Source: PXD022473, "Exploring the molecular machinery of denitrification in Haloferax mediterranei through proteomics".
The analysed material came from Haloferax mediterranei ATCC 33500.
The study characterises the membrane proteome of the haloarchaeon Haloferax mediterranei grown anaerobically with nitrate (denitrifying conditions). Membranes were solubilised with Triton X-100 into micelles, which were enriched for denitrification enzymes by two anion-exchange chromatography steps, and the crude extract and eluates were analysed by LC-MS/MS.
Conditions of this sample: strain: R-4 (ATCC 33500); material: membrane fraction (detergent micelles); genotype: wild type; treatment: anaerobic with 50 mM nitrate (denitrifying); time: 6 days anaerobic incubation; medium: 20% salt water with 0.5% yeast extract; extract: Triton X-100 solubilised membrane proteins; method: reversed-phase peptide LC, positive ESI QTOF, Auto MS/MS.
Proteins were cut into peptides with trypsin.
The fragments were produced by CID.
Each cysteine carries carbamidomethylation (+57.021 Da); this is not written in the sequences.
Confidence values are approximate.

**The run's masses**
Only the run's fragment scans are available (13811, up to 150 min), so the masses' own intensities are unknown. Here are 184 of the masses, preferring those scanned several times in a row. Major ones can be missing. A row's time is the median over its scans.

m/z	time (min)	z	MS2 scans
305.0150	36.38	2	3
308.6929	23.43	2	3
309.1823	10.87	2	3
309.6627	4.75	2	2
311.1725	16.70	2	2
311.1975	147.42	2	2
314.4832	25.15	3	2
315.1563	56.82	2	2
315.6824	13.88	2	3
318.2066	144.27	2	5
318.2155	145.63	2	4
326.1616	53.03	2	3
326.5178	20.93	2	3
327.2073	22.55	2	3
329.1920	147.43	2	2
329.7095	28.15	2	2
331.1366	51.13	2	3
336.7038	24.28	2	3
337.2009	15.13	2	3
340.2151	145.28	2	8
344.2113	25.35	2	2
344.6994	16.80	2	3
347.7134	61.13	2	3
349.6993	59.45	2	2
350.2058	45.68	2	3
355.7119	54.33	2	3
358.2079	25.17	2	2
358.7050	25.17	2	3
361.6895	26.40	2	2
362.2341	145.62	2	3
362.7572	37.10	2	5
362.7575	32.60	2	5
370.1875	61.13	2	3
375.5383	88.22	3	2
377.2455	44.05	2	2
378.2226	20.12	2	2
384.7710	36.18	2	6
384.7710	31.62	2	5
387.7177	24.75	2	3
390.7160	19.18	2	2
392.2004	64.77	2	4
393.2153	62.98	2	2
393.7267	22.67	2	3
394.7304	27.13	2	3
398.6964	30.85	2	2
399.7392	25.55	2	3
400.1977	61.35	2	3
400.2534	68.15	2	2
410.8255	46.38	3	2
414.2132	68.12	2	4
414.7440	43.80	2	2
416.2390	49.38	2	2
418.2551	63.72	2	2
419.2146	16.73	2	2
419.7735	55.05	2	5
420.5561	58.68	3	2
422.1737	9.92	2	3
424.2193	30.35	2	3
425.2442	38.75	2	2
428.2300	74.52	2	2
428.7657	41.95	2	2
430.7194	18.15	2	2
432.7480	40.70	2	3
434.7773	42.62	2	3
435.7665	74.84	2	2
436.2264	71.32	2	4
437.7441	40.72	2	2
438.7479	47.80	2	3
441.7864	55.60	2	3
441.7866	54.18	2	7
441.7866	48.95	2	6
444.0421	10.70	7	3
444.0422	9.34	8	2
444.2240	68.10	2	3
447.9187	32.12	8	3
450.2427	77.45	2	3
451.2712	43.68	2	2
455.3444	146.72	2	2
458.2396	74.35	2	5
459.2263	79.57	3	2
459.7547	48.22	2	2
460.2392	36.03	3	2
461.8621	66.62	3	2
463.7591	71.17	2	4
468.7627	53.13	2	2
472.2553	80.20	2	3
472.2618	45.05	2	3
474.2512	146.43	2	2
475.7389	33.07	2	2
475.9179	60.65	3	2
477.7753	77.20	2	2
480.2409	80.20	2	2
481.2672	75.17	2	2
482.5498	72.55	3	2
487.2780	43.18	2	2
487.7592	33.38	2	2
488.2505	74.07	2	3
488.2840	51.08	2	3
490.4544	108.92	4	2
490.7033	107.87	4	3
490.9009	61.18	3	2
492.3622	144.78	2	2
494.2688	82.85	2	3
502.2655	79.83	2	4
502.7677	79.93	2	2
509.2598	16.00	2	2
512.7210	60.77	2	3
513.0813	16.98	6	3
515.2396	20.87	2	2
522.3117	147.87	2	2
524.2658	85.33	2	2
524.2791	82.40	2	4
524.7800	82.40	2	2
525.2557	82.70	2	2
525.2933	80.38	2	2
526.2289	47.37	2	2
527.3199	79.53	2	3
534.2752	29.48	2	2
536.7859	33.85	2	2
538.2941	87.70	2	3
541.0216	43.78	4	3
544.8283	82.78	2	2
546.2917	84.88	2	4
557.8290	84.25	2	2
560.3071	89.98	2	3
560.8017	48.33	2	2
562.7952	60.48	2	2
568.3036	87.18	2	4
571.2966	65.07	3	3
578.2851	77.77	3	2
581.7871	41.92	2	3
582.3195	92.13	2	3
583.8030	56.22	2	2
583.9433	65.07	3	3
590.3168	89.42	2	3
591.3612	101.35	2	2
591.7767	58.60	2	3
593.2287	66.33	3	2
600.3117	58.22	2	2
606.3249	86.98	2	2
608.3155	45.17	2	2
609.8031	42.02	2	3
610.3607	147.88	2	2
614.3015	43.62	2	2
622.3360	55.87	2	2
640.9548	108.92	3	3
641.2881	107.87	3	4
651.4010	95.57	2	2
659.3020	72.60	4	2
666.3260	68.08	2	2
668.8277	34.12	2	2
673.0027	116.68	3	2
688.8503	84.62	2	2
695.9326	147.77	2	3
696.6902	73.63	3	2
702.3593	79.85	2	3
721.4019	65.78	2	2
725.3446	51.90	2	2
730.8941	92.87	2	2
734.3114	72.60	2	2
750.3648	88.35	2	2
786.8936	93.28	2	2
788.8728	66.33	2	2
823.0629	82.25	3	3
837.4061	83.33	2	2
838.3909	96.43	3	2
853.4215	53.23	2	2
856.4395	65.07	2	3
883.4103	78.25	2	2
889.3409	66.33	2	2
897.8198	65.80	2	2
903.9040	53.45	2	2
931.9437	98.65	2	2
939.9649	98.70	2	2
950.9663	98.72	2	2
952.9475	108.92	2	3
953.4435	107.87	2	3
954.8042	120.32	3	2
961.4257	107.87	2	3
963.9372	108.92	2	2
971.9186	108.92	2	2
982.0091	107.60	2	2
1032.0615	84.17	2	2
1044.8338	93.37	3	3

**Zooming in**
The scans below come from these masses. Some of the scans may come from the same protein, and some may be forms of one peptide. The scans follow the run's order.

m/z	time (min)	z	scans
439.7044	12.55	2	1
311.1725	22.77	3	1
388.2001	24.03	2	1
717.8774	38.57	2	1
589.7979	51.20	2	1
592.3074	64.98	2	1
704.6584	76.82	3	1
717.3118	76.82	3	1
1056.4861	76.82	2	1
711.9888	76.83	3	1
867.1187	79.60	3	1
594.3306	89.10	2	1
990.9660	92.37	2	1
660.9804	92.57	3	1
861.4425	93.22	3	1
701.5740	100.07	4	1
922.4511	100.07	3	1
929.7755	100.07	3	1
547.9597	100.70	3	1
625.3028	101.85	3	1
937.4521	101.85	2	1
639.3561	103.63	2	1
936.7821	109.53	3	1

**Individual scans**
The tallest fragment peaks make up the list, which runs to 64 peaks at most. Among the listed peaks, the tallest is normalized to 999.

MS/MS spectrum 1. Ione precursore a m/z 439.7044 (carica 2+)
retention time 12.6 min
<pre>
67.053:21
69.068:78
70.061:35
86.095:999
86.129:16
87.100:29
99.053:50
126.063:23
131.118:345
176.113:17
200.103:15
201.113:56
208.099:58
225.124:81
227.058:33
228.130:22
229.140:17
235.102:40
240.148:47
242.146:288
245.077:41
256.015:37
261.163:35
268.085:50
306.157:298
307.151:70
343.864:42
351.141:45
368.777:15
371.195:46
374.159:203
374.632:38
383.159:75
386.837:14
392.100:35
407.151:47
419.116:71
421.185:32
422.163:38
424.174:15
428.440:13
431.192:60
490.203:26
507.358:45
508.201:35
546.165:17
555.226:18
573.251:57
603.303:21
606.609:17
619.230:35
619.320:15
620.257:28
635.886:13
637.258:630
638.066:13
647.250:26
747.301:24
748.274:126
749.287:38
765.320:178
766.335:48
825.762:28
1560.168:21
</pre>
Putative IDs:
1. IQESDMR [0.95]
Assigned peaks: 86.095 Imm-L/I, 225.124 b2-17, 242.146 b2, 306.157 y2, 371.195 b3, 374.159 y6-18^2, 383.159 y6^2, 421.185 y3, 431.192 p-17^2, 490.203 y4-18, 573.251 b5, 637.258 y5, 747.301 y6-18, 765.320 y6

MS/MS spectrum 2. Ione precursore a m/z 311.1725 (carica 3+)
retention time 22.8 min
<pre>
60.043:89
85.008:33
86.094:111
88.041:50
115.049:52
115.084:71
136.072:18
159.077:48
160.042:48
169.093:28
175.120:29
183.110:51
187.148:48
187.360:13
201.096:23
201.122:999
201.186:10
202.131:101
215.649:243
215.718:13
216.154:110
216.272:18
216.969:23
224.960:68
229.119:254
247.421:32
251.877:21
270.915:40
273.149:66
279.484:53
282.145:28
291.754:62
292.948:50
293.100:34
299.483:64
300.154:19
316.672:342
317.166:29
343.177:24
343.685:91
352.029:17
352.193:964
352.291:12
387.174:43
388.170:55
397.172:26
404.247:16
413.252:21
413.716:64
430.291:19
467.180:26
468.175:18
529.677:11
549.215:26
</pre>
Putative IDs:
1. DLASDVRR [0.35]
2. something unlisted [0.65]
Assigned peaks: 88.041 a1, 159.077 internal-AS, 175.120 y1, 201.122 a2, 215.649 y3^2, 229.119 b2, 282.145 b3-18, 300.154 b3, 343.685 y6-17^2, 352.193 y6^2, 430.291 y3

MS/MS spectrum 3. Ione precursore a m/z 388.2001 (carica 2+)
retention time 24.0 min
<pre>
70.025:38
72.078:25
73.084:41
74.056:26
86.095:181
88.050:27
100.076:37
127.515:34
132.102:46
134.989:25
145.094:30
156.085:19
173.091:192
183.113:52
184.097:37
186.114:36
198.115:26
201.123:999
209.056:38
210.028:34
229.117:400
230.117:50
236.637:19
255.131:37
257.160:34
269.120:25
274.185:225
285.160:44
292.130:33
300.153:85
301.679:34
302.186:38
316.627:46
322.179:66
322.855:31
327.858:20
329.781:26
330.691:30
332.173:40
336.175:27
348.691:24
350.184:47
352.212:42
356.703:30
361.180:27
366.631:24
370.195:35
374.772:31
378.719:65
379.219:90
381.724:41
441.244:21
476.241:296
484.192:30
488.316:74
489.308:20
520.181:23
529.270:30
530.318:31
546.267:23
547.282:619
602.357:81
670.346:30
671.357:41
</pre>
Putative IDs:
1. DLASDVR [0.25]
2. something unlisted [0.75]
Assigned peaks: 72.078 Imm-V, 86.095 Imm-L/I, 201.123 a2, 229.117 b2, 230.117 y4-17^2, 257.160 y2-17, 274.185 y2, 300.153 b3, 322.179 y6-17^2, 330.691 y6^2, 476.241 y4, 484.192 b5-18, 529.270 y5-18, 547.282 y5

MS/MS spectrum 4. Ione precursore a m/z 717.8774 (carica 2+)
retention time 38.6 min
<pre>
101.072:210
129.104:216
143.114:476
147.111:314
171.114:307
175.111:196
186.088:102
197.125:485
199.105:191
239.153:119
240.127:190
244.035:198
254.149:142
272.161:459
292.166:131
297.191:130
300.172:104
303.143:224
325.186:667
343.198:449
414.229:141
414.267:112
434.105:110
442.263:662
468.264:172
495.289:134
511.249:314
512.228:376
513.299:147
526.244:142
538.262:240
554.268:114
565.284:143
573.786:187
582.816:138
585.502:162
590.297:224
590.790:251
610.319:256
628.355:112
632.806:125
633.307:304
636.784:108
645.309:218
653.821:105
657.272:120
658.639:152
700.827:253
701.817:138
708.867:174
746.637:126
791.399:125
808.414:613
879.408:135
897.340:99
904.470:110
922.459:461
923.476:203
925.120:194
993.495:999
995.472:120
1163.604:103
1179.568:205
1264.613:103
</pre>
Putative IDs:
1. AVTAVANPTVNSYK [0.99]
Assigned peaks: 147.111 y1, 171.114 b2, 186.088 internal-AN, 199.105 internal-PT, 254.149 b3-18, 272.161 b3, 292.166 y2-18, 325.186 b4-18, 343.198 b4, 414.267 a5, 442.263 b5, 495.289 b6-18, 511.249 y4, 513.299 b6, 573.786 y11-17^2, 610.319 y5, 708.867 p-18^2, 791.399 y7-17, 808.414 y7, 922.459 y8, 993.495 y9, 1163.604 y11

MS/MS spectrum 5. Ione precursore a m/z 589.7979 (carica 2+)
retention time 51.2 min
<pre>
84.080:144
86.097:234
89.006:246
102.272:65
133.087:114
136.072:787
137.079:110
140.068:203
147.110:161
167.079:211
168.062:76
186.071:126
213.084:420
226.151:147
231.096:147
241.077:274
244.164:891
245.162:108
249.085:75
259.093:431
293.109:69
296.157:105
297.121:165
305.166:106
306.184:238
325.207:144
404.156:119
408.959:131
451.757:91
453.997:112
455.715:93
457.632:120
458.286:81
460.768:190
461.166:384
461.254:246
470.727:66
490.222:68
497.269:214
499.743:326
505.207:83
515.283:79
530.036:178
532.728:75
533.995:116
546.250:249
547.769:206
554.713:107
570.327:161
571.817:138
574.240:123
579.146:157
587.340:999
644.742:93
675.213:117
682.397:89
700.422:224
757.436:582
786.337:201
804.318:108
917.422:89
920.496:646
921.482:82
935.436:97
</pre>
Putative IDs:
1. EEYGIETLPK [0.99]
Assigned peaks: 84.080 Imm-K-17, 86.097 Imm-L/I, 136.072 Imm-Y, 147.110 y1, 231.096 a2, 241.077 b2-18, 244.164 y2, 259.093 b2, 451.757 y8-18^2, 458.286 y4, 461.166 b4-18, 574.240 b5-18, 587.340 y5, 682.397 y6-18, 700.422 y6, 757.436 y7, 917.422 b8-18, 920.496 y8, 935.436 b8

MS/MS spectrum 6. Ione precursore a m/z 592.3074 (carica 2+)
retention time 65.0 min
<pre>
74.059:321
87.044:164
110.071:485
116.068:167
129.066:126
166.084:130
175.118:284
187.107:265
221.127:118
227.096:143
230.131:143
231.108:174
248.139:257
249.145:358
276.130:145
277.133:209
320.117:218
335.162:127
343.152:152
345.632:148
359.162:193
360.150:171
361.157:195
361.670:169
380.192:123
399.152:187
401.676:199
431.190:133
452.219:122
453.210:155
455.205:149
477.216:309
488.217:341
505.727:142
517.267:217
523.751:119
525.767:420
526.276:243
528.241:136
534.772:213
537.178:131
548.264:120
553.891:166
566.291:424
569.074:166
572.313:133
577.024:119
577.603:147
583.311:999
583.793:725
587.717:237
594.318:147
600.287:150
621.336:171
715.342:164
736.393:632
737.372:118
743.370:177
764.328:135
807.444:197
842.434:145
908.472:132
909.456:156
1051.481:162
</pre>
Putative IDs:
1. QFTAGILEHAP [0.99]
Assigned peaks: 74.059 Imm-T, 110.071 Imm-H, 116.068 y1, 129.066 internal-AG, 187.107 y2, 248.139 a2, 276.130 b2, 359.162 b3-18, 360.150 b3-17, 380.192 internal-LEH, 431.190 b4-17, 453.210 y4, 488.217 b5-17, 525.767 b10-18^2, 534.772 b10^2, 566.291 y5, 583.311 p-18^2, 583.793 p-17^2, 736.393 y7, 807.444 y8, 842.434 b8-18, 908.472 y9

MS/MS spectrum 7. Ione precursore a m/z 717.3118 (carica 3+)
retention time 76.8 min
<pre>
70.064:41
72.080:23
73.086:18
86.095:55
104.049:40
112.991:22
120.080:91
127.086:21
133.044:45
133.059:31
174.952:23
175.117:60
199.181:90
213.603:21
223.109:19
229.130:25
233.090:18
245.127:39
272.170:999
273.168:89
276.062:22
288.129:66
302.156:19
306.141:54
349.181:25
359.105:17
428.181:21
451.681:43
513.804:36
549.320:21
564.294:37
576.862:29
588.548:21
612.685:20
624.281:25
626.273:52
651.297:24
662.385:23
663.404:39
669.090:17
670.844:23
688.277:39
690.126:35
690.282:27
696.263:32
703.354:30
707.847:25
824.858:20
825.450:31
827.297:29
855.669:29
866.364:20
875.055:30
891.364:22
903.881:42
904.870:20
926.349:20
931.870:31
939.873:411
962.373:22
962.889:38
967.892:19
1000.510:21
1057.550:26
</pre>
Putative IDs: no reliable match

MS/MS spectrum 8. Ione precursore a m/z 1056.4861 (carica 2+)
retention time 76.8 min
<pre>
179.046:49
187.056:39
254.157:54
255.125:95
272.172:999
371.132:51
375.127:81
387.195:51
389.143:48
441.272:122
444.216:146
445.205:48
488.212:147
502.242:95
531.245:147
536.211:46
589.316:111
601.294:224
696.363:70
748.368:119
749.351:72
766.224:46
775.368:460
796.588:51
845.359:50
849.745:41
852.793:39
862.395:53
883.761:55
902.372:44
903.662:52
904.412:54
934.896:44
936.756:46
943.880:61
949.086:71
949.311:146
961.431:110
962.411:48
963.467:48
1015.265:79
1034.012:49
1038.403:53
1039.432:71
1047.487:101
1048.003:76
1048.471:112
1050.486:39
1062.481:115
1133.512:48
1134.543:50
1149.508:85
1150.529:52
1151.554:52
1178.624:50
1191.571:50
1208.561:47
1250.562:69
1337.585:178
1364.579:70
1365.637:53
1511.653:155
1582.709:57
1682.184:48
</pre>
Putative IDs:
1. LICDVFNTSTGEPFSGDPR [0.99]
Assigned peaks: 272.172 y2, 387.195 y3, 389.143 internal-ICD, 444.216 y4, 488.212 internal-ICDV, 502.242 b4, 531.245 y5, 601.294 b5, 748.368 b6, 775.368 y7, 862.395 b7, 904.412 y8, 934.896 y17-17^2, 961.431 y9, 963.467 b8, 1047.487 p-18^2, 1050.486 b9, 1062.481 y10, 1133.512 b10-18, 1149.508 y11, 1151.554 b10, 1208.561 b11, 1250.562 y12, 1337.585 b12, 1364.579 y13, 1511.653 y14

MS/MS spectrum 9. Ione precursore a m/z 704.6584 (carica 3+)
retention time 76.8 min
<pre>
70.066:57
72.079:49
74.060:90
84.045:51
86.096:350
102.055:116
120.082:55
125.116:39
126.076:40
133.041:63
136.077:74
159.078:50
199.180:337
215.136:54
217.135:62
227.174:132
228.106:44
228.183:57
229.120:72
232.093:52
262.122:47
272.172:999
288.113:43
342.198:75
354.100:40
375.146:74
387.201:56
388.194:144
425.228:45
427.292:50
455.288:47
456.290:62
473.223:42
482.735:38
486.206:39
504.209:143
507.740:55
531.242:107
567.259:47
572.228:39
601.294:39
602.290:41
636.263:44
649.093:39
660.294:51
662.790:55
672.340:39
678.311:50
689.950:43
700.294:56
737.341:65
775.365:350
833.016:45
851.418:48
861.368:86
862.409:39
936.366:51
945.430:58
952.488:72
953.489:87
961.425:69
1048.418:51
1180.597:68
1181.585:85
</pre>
Same neutral mass as scan 8, in a different charge state and at about the same time. Recurring here: scan 8's b5, b7, y2, y5, y7 and y9.
Putative IDs:
1. LICDVFNTSTGEPFSGDPR [0.99]
Assigned peaks: 70.066 Imm-P, 72.079 Imm-V, 74.060 Imm-T, 84.045 Imm-E-18, 86.096 Imm-L/I, 102.055 Imm-E, 120.082 Imm-F, 133.041 Imm-C(cam), 199.180 a2, 227.174 b2, 272.172 y2, 288.113 internal-TGE, 375.146 internal-STGE, 387.201 b3, 388.194 y7^2, 531.242 y5, 601.294 b5, 660.294 y6-18, 678.311 y6, 775.365 y7, 862.409 b7, 945.430 b8-18, 961.425 y9

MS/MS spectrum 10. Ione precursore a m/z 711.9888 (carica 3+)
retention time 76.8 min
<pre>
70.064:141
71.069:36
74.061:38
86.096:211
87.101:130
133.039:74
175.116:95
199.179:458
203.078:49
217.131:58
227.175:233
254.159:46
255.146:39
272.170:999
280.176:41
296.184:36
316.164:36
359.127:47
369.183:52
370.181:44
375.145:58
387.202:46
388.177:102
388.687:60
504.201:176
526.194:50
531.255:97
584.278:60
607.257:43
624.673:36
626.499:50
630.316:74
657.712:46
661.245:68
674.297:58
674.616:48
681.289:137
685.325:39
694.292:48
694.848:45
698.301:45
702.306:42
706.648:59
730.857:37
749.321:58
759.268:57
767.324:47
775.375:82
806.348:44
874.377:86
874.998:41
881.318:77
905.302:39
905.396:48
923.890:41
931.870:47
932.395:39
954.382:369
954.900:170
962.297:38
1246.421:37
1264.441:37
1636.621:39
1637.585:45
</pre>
Putative IDs:
1. LICDVFNTSTGEPFSGDPR plus a sodium ion in place of a proton (+21.982 Da), site not determined [0.40]
2. something unlisted [0.60]
Assigned peaks: 70.064 Imm-P, 74.061 Imm-T, 86.096 Imm-L/I, 175.116 y1, 199.179 a2, 227.175 b2, 254.159 y2-18, 255.146 y2-17, 272.170 y2, 369.183 y3-18, 387.202 b3, 531.255 y5, 767.324 y14^2, 775.375 y7, 874.377 y16^2, 954.382 y17^2

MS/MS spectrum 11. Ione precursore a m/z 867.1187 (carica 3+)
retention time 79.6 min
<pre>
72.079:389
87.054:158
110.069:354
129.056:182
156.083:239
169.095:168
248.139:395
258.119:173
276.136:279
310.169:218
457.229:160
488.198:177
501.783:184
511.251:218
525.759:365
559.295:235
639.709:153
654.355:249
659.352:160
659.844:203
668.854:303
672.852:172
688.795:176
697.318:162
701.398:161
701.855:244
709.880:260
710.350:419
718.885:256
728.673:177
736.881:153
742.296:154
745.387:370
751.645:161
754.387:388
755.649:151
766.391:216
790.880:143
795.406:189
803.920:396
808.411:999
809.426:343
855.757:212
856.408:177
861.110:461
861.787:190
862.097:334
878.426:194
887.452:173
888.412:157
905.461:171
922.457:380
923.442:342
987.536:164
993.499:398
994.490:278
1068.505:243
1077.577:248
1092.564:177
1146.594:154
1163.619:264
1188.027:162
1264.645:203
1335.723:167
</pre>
Relative to scan 4, this peptide measures about 1164.59 Da heavier. Recurring here: scan 4's y4, y7, y8, y9 and y11. Shifted by that mass: scan 4's b2 to 1335.723 (b13 here).
Putative IDs:
1. QFTAGILEHAPAVTAVANPTVNSYK [0.90]
Assigned peaks: 72.079 Imm-V, 110.069 Imm-H, 169.095 internal-AP, 248.139 a2, 258.119 b2-18, 276.136 b2, 511.251 y4, 659.352 b13-18^2, 659.844 b13-17^2, 709.880 b14-18^2, 718.885 b14^2, 745.387 b15-18^2, 754.387 b15^2, 795.406 b16-17^2, 803.920 b16^2, 808.411 y7, 861.110 p-18^3, 887.452 b18-18^2, 922.457 y8, 993.499 y9, 1092.564 y10, 1146.594 y11-17, 1163.619 y11, 1264.645 y12, 1335.723 b13

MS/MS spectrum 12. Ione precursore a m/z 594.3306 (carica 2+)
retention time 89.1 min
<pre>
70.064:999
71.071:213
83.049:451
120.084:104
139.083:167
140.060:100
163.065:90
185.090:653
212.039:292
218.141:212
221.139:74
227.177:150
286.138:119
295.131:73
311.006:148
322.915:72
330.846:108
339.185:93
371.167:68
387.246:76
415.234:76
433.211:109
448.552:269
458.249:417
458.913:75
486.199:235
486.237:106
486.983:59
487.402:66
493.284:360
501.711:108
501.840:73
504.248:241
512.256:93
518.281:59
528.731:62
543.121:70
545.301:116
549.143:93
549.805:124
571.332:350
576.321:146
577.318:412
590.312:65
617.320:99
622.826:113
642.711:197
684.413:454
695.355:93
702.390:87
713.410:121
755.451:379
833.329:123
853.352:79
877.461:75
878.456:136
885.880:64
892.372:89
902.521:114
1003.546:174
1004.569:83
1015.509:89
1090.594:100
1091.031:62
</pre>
Putative IDs:
1. PSTFAILPWR [0.99]
Assigned peaks: 70.064 Imm-P, 185.090 b2, 286.138 b3, 433.211 b4, 458.249 y3, 486.237 b5-18, 493.284 y8-18^2, 504.248 b5, 571.332 y4, 617.320 b6, 684.413 y5, 755.451 y6, 902.521 y7, 1090.594 y9

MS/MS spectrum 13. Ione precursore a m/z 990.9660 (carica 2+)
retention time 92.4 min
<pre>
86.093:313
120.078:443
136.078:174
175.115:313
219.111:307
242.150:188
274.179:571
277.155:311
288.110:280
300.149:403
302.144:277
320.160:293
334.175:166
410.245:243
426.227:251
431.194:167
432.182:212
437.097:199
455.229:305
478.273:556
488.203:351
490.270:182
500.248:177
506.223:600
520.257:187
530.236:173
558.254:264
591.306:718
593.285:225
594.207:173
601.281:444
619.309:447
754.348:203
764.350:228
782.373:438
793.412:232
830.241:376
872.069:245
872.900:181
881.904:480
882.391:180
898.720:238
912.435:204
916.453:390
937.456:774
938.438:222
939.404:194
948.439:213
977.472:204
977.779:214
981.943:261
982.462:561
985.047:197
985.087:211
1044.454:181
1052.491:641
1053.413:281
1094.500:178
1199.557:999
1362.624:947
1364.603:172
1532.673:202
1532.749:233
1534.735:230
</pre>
Putative IDs:
1. AFTEGIYFDGSSIDGFVR [0.99]
Assigned peaks: 86.093 Imm-L/I, 120.078 Imm-F, 136.078 Imm-Y, 175.115 y1, 219.111 b2, 302.144 b3-18, 320.160 b3, 334.175 internal-GIY, 431.194 b4-18, 478.273 y4, 488.203 b5-18, 506.223 b5, 591.306 a6, 601.281 b6-18, 619.309 b6, 764.350 b7-18, 782.373 b7, 793.412 y7, 872.900 y16-18^2, 881.904 y16^2, 937.456 y9, 981.943 p-18^2, 982.462 p-17^2, 1044.454 b9, 1052.491 y10, 1199.557 y11, 1362.624 y12, 1532.749 y14

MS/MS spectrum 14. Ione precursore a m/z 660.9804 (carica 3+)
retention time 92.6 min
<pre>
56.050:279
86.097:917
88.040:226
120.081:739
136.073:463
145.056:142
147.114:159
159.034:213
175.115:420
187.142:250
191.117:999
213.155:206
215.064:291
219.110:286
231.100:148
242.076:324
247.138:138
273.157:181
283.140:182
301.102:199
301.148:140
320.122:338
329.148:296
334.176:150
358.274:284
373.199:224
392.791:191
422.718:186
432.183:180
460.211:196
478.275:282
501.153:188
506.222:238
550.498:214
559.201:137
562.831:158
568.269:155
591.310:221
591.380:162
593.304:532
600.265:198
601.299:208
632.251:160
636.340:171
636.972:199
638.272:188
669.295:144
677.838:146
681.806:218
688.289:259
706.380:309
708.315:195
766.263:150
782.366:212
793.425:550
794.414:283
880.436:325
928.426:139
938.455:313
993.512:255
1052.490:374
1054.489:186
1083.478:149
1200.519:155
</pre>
Same neutral mass as scan 13, at another charge and at about the same time. The peaks in common include scan 13's b2, b5, b7, y1, y4, y7 and y10.
Putative IDs:
1. AFTEGIYFDGSSIDGFVR [0.99]
Assigned peaks: 86.097 Imm-L/I, 120.081 Imm-F, 136.073 Imm-Y, 175.115 y1, 191.117 a2, 219.110 b2, 320.122 internal-FDG, 478.275 y4, 506.222 b5, 593.304 y5, 601.299 b6-18, 681.806 y12^2, 706.380 y6, 782.366 b7, 793.425 y7, 880.436 y8, 1052.490 y10, 1083.478 b10-18

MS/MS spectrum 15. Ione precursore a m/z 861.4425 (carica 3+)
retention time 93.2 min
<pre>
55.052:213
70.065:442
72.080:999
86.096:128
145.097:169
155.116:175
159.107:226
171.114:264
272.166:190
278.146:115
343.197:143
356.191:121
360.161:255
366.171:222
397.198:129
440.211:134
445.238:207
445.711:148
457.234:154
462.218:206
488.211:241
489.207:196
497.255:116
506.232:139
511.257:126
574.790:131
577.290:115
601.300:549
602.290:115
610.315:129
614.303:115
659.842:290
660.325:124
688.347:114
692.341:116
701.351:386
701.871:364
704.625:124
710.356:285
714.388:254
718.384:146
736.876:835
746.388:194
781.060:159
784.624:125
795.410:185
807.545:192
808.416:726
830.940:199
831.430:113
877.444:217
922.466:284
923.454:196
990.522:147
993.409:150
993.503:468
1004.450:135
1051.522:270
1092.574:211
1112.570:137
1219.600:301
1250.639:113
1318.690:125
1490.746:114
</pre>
Compared with scan 11, this peptide measures about 17.03 Da lighter. Shared peaks include scan 11's y4, y7, y8, y9 and y10. Shifted by that mass, divided by the ion's charge: that scan's b13 to 1318.690, b14^2 to 710.356, b16^2 to 795.410.
Putative IDs:
1. (pyro)-QFTAGILEHAPAVTAVANPTVNSYK [0.99]
Assigned peaks: 70.065 Imm-P, 72.080 Imm-V, 86.096 Imm-L/I, 171.114 internal-GI, 343.197 internal-TAGI, 356.191 y6^2, 360.161 b3, 488.211 b5, 497.255 y9^2, 511.257 y4, 574.790 b11^2, 601.300 b6, 610.315 y5, 659.842 b13^2, 701.351 b14-18^2, 710.356 b14^2, 714.388 b7, 736.876 b15-18^2, 795.410 b16^2, 808.416 y7, 830.940 b17^2, 922.466 y8, 993.503 y9, 1051.522 b10, 1092.574 y10, 1219.600 b12, 1318.690 b13, 1490.746 b15

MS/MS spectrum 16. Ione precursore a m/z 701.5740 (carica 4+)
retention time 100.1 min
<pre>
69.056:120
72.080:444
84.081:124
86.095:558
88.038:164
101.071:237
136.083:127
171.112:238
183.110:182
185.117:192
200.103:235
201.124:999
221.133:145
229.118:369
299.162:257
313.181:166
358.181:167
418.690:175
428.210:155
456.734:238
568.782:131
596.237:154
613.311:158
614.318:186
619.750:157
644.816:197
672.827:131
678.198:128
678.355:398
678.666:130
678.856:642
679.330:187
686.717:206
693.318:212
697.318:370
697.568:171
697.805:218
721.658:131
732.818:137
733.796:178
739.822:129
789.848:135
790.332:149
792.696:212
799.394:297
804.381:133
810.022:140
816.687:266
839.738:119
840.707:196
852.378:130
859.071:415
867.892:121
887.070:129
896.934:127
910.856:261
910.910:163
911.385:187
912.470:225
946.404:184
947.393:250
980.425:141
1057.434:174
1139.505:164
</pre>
Putative IDs: unassigned

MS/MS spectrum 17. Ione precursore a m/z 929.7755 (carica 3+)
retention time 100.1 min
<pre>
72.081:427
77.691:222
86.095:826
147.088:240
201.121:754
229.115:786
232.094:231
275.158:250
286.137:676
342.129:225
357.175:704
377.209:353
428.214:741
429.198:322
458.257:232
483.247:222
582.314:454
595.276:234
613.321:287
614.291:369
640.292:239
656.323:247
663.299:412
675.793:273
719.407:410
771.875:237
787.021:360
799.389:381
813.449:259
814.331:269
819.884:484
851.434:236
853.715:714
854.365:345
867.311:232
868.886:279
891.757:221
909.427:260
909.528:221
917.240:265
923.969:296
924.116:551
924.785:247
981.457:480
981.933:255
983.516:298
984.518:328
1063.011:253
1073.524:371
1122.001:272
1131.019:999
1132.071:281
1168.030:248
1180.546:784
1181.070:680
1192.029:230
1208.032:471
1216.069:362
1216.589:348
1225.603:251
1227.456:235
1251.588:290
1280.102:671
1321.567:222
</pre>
Putative IDs:
1. DLGAAVDALEEDEVIQNALGEHVTEK with a sodium ion in place of a proton (+21.982 Da); the site is not settled [0.40]
2. something unlisted [0.60]
Assigned peaks: 72.081 Imm-V, 86.095 Imm-L/I, 201.121 a2, 229.115 b2, 286.137 b3, 357.175 b4, 377.209 y3, 428.214 b5, 458.257 y4-18, 483.247 y9-18^2, 613.321 y5, 799.389 y7, 924.116 p-17^3, 981.457 y17^2, 983.516 y9, 984.518 y9+i, 1073.524 y19^2, 1122.001 y20-18^2, 1131.019 y20^2, 1180.546 y21^2, 1216.069 y22^2, 1225.603 y11, 1251.588 y23^2, 1280.102 y24^2

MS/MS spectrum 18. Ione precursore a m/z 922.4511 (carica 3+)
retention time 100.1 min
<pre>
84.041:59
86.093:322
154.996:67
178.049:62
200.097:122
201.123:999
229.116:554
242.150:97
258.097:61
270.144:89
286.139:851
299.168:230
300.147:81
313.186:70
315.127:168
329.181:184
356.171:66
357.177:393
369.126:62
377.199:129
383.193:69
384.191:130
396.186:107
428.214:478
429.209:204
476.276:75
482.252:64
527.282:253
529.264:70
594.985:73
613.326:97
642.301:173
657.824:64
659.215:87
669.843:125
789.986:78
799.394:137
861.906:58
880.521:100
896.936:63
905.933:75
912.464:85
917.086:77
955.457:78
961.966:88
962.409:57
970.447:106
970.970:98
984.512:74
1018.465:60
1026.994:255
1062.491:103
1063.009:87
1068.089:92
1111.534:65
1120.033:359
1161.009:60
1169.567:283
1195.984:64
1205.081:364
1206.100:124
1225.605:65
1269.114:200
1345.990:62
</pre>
Putative IDs:
1. DLGAAVDALEEDEVIQNALGEHVTEK [0.99]
Assigned peaks: 86.093 Imm-L/I, 201.123 a2, 229.116 b2, 242.150 internal-IQ, 286.139 b3, 299.168 internal-NAL, 313.186 internal-LGAA, 329.181 a4, 357.177 b4, 377.199 y3, 428.214 b5, 476.276 y4, 527.282 b6, 613.326 y5, 642.301 b7, 669.843 y12^2, 799.394 y7, 896.936 y16-18^2, 905.933 y16^2, 912.464 y8, 955.457 b10, 961.966 y17-17^2, 970.447 y17^2, 1026.994 y18^2, 1111.534 y20-17^2, 1120.033 y20^2, 1169.567 y21^2, 1205.081 y22^2, 1225.605 y11, 1269.114 y24^2

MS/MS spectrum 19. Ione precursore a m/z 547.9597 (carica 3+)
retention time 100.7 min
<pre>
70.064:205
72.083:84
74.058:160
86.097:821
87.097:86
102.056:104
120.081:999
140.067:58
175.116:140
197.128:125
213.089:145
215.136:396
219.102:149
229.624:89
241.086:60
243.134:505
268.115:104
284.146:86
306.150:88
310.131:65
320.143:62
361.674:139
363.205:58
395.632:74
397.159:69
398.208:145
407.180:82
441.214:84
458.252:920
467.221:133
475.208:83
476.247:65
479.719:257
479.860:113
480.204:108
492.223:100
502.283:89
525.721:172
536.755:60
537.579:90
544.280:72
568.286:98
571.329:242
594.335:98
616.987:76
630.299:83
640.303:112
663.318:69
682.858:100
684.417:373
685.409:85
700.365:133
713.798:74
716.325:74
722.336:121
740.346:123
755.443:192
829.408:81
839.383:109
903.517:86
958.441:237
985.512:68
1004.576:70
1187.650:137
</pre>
Against scan 12, this peptide measures about 454.21 Da heavier. Shared peaks include that scan's y3, y4, y5 and y6. Shifted by that mass: that scan's b3 to 740.346 (b7 here), b5 to 958.441 (b9 here).
Putative IDs:
1. LEPDPSTFAILPWR [0.99]
Assigned peaks: 70.064 Imm-P, 86.097 Imm-L/I, 120.081 Imm-F, 175.116 y1, 215.136 a2, 229.624 y3^2, 243.134 b2, 441.214 y3-17, 458.252 y3, 502.283 y8^2, 571.329 y4, 594.335 y10^2, 684.417 y5, 700.365 y12^2, 722.336 b7-18, 740.346 b7, 755.443 y6, 958.441 b9, 1187.650 y10

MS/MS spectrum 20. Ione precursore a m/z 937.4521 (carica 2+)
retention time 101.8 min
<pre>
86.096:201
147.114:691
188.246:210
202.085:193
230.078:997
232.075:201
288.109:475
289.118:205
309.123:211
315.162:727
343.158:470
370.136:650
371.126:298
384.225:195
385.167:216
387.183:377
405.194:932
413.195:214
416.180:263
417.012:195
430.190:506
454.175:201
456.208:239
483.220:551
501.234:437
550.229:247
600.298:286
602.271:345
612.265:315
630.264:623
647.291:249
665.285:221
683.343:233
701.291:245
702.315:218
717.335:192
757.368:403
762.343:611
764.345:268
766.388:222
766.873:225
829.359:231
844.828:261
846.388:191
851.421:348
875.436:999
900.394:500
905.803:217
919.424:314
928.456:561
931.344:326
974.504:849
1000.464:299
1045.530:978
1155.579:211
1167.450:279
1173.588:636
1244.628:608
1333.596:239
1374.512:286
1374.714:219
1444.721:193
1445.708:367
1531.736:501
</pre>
Putative IDs:
1. DGGLSAEAQAVIDEIEEK [0.99]
Assigned peaks: 86.096 Imm-L/I, 147.114 y1, 202.085 a3, 230.078 b3, 315.162 a4, 343.158 b4, 387.183 y3-18, 405.194 y3, 430.190 b5, 483.220 b6-18, 501.234 b6, 602.271 a7, 612.265 b7-18, 630.264 b7, 701.291 b8, 757.368 y14-18^2, 762.343 y6, 766.388 y14^2, 829.359 b9, 851.421 y16^2, 875.436 y7, 900.394 b10, 928.456 p-18^2, 974.504 y8, 1045.530 y9, 1155.579 y10-18, 1173.588 y10, 1244.628 y11, 1444.721 y13, 1531.736 y14

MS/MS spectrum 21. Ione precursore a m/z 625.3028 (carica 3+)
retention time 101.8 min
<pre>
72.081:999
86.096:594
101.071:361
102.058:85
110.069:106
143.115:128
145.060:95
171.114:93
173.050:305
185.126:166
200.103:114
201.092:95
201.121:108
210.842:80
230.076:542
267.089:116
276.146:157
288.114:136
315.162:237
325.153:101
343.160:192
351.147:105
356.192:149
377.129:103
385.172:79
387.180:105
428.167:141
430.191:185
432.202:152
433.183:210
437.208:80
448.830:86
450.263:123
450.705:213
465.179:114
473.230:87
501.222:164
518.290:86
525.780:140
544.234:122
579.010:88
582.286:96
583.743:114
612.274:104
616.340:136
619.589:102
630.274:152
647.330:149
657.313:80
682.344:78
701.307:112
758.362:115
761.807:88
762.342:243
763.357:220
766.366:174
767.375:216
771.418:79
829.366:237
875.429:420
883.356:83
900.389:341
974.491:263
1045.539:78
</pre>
Same neutral mass as scan 20, in a different charge state and at about the same time. Shared peaks include scan 20's b7, b8, b9, b10, y6, y7, y8 and y9.
Putative IDs:
1. DGGLSAEAQAVIDEIEEK [0.99]
Assigned peaks: 72.081 Imm-V, 86.096 Imm-L/I, 101.071 Imm-Q, 145.060 a2, 200.103 internal-AQ, 201.121 internal-LS, 230.076 b3, 315.162 y5-18^2, 325.153 b4-18, 343.160 b4, 387.180 y3-18, 430.191 b5, 473.230 a6, 501.222 b6, 518.290 y4, 612.274 b7-18, 630.274 b7, 647.330 y5, 701.307 b8, 762.342 y6, 766.366 y14^2, 829.366 b9, 875.429 y7, 900.389 b10, 974.491 y8, 1045.539 y9

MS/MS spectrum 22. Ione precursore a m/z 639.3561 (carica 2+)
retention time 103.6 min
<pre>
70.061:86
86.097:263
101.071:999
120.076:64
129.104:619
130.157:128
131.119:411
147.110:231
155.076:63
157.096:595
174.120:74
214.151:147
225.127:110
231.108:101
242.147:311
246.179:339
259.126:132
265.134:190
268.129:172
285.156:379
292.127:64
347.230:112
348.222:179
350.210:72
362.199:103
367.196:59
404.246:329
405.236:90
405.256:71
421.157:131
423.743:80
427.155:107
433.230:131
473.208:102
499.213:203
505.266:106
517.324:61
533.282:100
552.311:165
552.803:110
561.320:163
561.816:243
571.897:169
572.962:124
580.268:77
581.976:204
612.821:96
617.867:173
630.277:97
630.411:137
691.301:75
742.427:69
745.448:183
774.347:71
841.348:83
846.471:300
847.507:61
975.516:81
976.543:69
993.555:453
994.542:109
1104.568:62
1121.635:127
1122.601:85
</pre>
Putative IDs:
1. (carb)-LQFTDILGTVK [0.85]
2. something unlisted [0.15]
Assigned peaks: 86.097 Imm-L/I, 101.071 Imm-Q, 129.104 a1, 147.110 y1, 157.096 b1, 246.179 y2, 268.129 b2-17, 285.156 b2, 347.230 y3, 404.246 y4, 423.743 y8^2, 517.324 y5, 533.282 b4, 552.311 y10-18^2, 552.803 y10-17^2, 561.320 y10^2, 630.277 b5-18, 630.411 y6, 745.448 y7, 846.471 y8, 976.543 y9-17, 993.555 y9, 1104.568 y10-17, 1121.635 y10

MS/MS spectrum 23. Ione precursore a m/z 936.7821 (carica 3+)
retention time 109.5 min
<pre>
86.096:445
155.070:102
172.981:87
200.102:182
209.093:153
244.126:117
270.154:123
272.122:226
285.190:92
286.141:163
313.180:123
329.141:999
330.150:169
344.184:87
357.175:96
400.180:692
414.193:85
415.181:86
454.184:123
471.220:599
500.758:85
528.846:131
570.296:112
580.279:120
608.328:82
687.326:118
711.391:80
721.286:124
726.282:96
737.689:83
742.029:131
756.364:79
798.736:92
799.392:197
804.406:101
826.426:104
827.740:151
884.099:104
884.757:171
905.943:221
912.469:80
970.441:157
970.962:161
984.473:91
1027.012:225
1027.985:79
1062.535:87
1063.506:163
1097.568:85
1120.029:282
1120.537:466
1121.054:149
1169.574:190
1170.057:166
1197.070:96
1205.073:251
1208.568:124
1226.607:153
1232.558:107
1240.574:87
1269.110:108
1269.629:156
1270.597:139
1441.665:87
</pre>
Putative IDs:
1. (carb)-DLGAAVDALEEDEVIQNALGEHVTEK [0.40]
2. something unlisted [0.60]
Assigned peaks: 86.096 Imm-L/I, 200.102 internal-GAA, 244.126 a2, 272.122 b2, 286.141 internal-AVD, 329.141 b3, 357.175 internal-AAVD, 400.180 b4, 471.220 b5, 570.296 b6, 756.364 b8, 799.392 y7, 905.943 y16^2, 912.469 y8, 1027.012 y18^2, 1062.535 y19^2, 1097.568 y10, 1120.029 y20^2, 1120.537 y20^2+i, 1169.574 y21^2, 1205.073 y22^2, 1208.568 y11-17, 1269.110 y24^2

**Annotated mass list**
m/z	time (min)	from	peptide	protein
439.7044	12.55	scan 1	IQESDMR	glnA3
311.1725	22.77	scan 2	DLASDVRR (only a guess)	glnA3, if the peptide is right
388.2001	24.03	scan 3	DLASDVR (only a guess)	glnA3, if the peptide is right
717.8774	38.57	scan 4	AVTAVANPTVNSYK	glnA3
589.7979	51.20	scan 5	EEYGIETLPK	glnA3
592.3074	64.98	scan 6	QFTAGILEHAP	glnA3
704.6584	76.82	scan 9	LICDVFNTSTGEPFSGDPR	glnA3
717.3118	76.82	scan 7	unlabelled	-
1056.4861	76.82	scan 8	LICDVFNTSTGEPFSGDPR	glnA3
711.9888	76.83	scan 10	LICDVFNTSTGEPFSGDPR plus a sodium ion in place of a proton (+21.982 Da), site not determined (only a guess)	glnA3, if the peptide is right
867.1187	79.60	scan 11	QFTAGILEHAPAVTAVANPTVNSYK	glnA3
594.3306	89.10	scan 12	PSTFAILPWR	glnA3
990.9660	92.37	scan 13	AFTEGIYFDGSSIDGFVR	glnA3
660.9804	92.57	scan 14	AFTEGIYFDGSSIDGFVR	glnA3
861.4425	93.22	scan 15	(pyro)-QFTAGILEHAPAVTAVANPTVNSYK	glnA3
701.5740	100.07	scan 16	unlabelled	-
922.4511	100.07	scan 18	DLGAAVDALEEDEVIQNALGEHVTEK	glnA3
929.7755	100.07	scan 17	DLGAAVDALEEDEVIQNALGEHVTEK + a sodium ion in place of a proton (+21.982 Da) (site open) (only a guess)	glnA3, if the peptide is right
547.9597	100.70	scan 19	LEPDPSTFAILPWR	glnA3
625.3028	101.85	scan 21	DGGLSAEAQAVIDEIEEK	glnA3
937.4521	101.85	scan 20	DGGLSAEAQAVIDEIEEK	glnA3
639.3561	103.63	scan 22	(carb)-LQFTDILGTVK	glnA3
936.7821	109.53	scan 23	(carb)-DLGAAVDALEEDEVIQNALGEHVTEK (only a guess)	glnA3, if the peptide is right

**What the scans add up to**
- Scans 1, 4, 5, 6, 8, 9, 11, 12, 13, 14, 15, 18, 19, 20, 21 and 22: 12 peptides of Glutamine synthetase 3 (glnA3, I3R176). These scans cover residues 9-26, 33-43, 55-93, 103-121, 284-308 and 393-428 of its 456 residues. Scans 2, 3, 10, 17 and 23 may belong here too.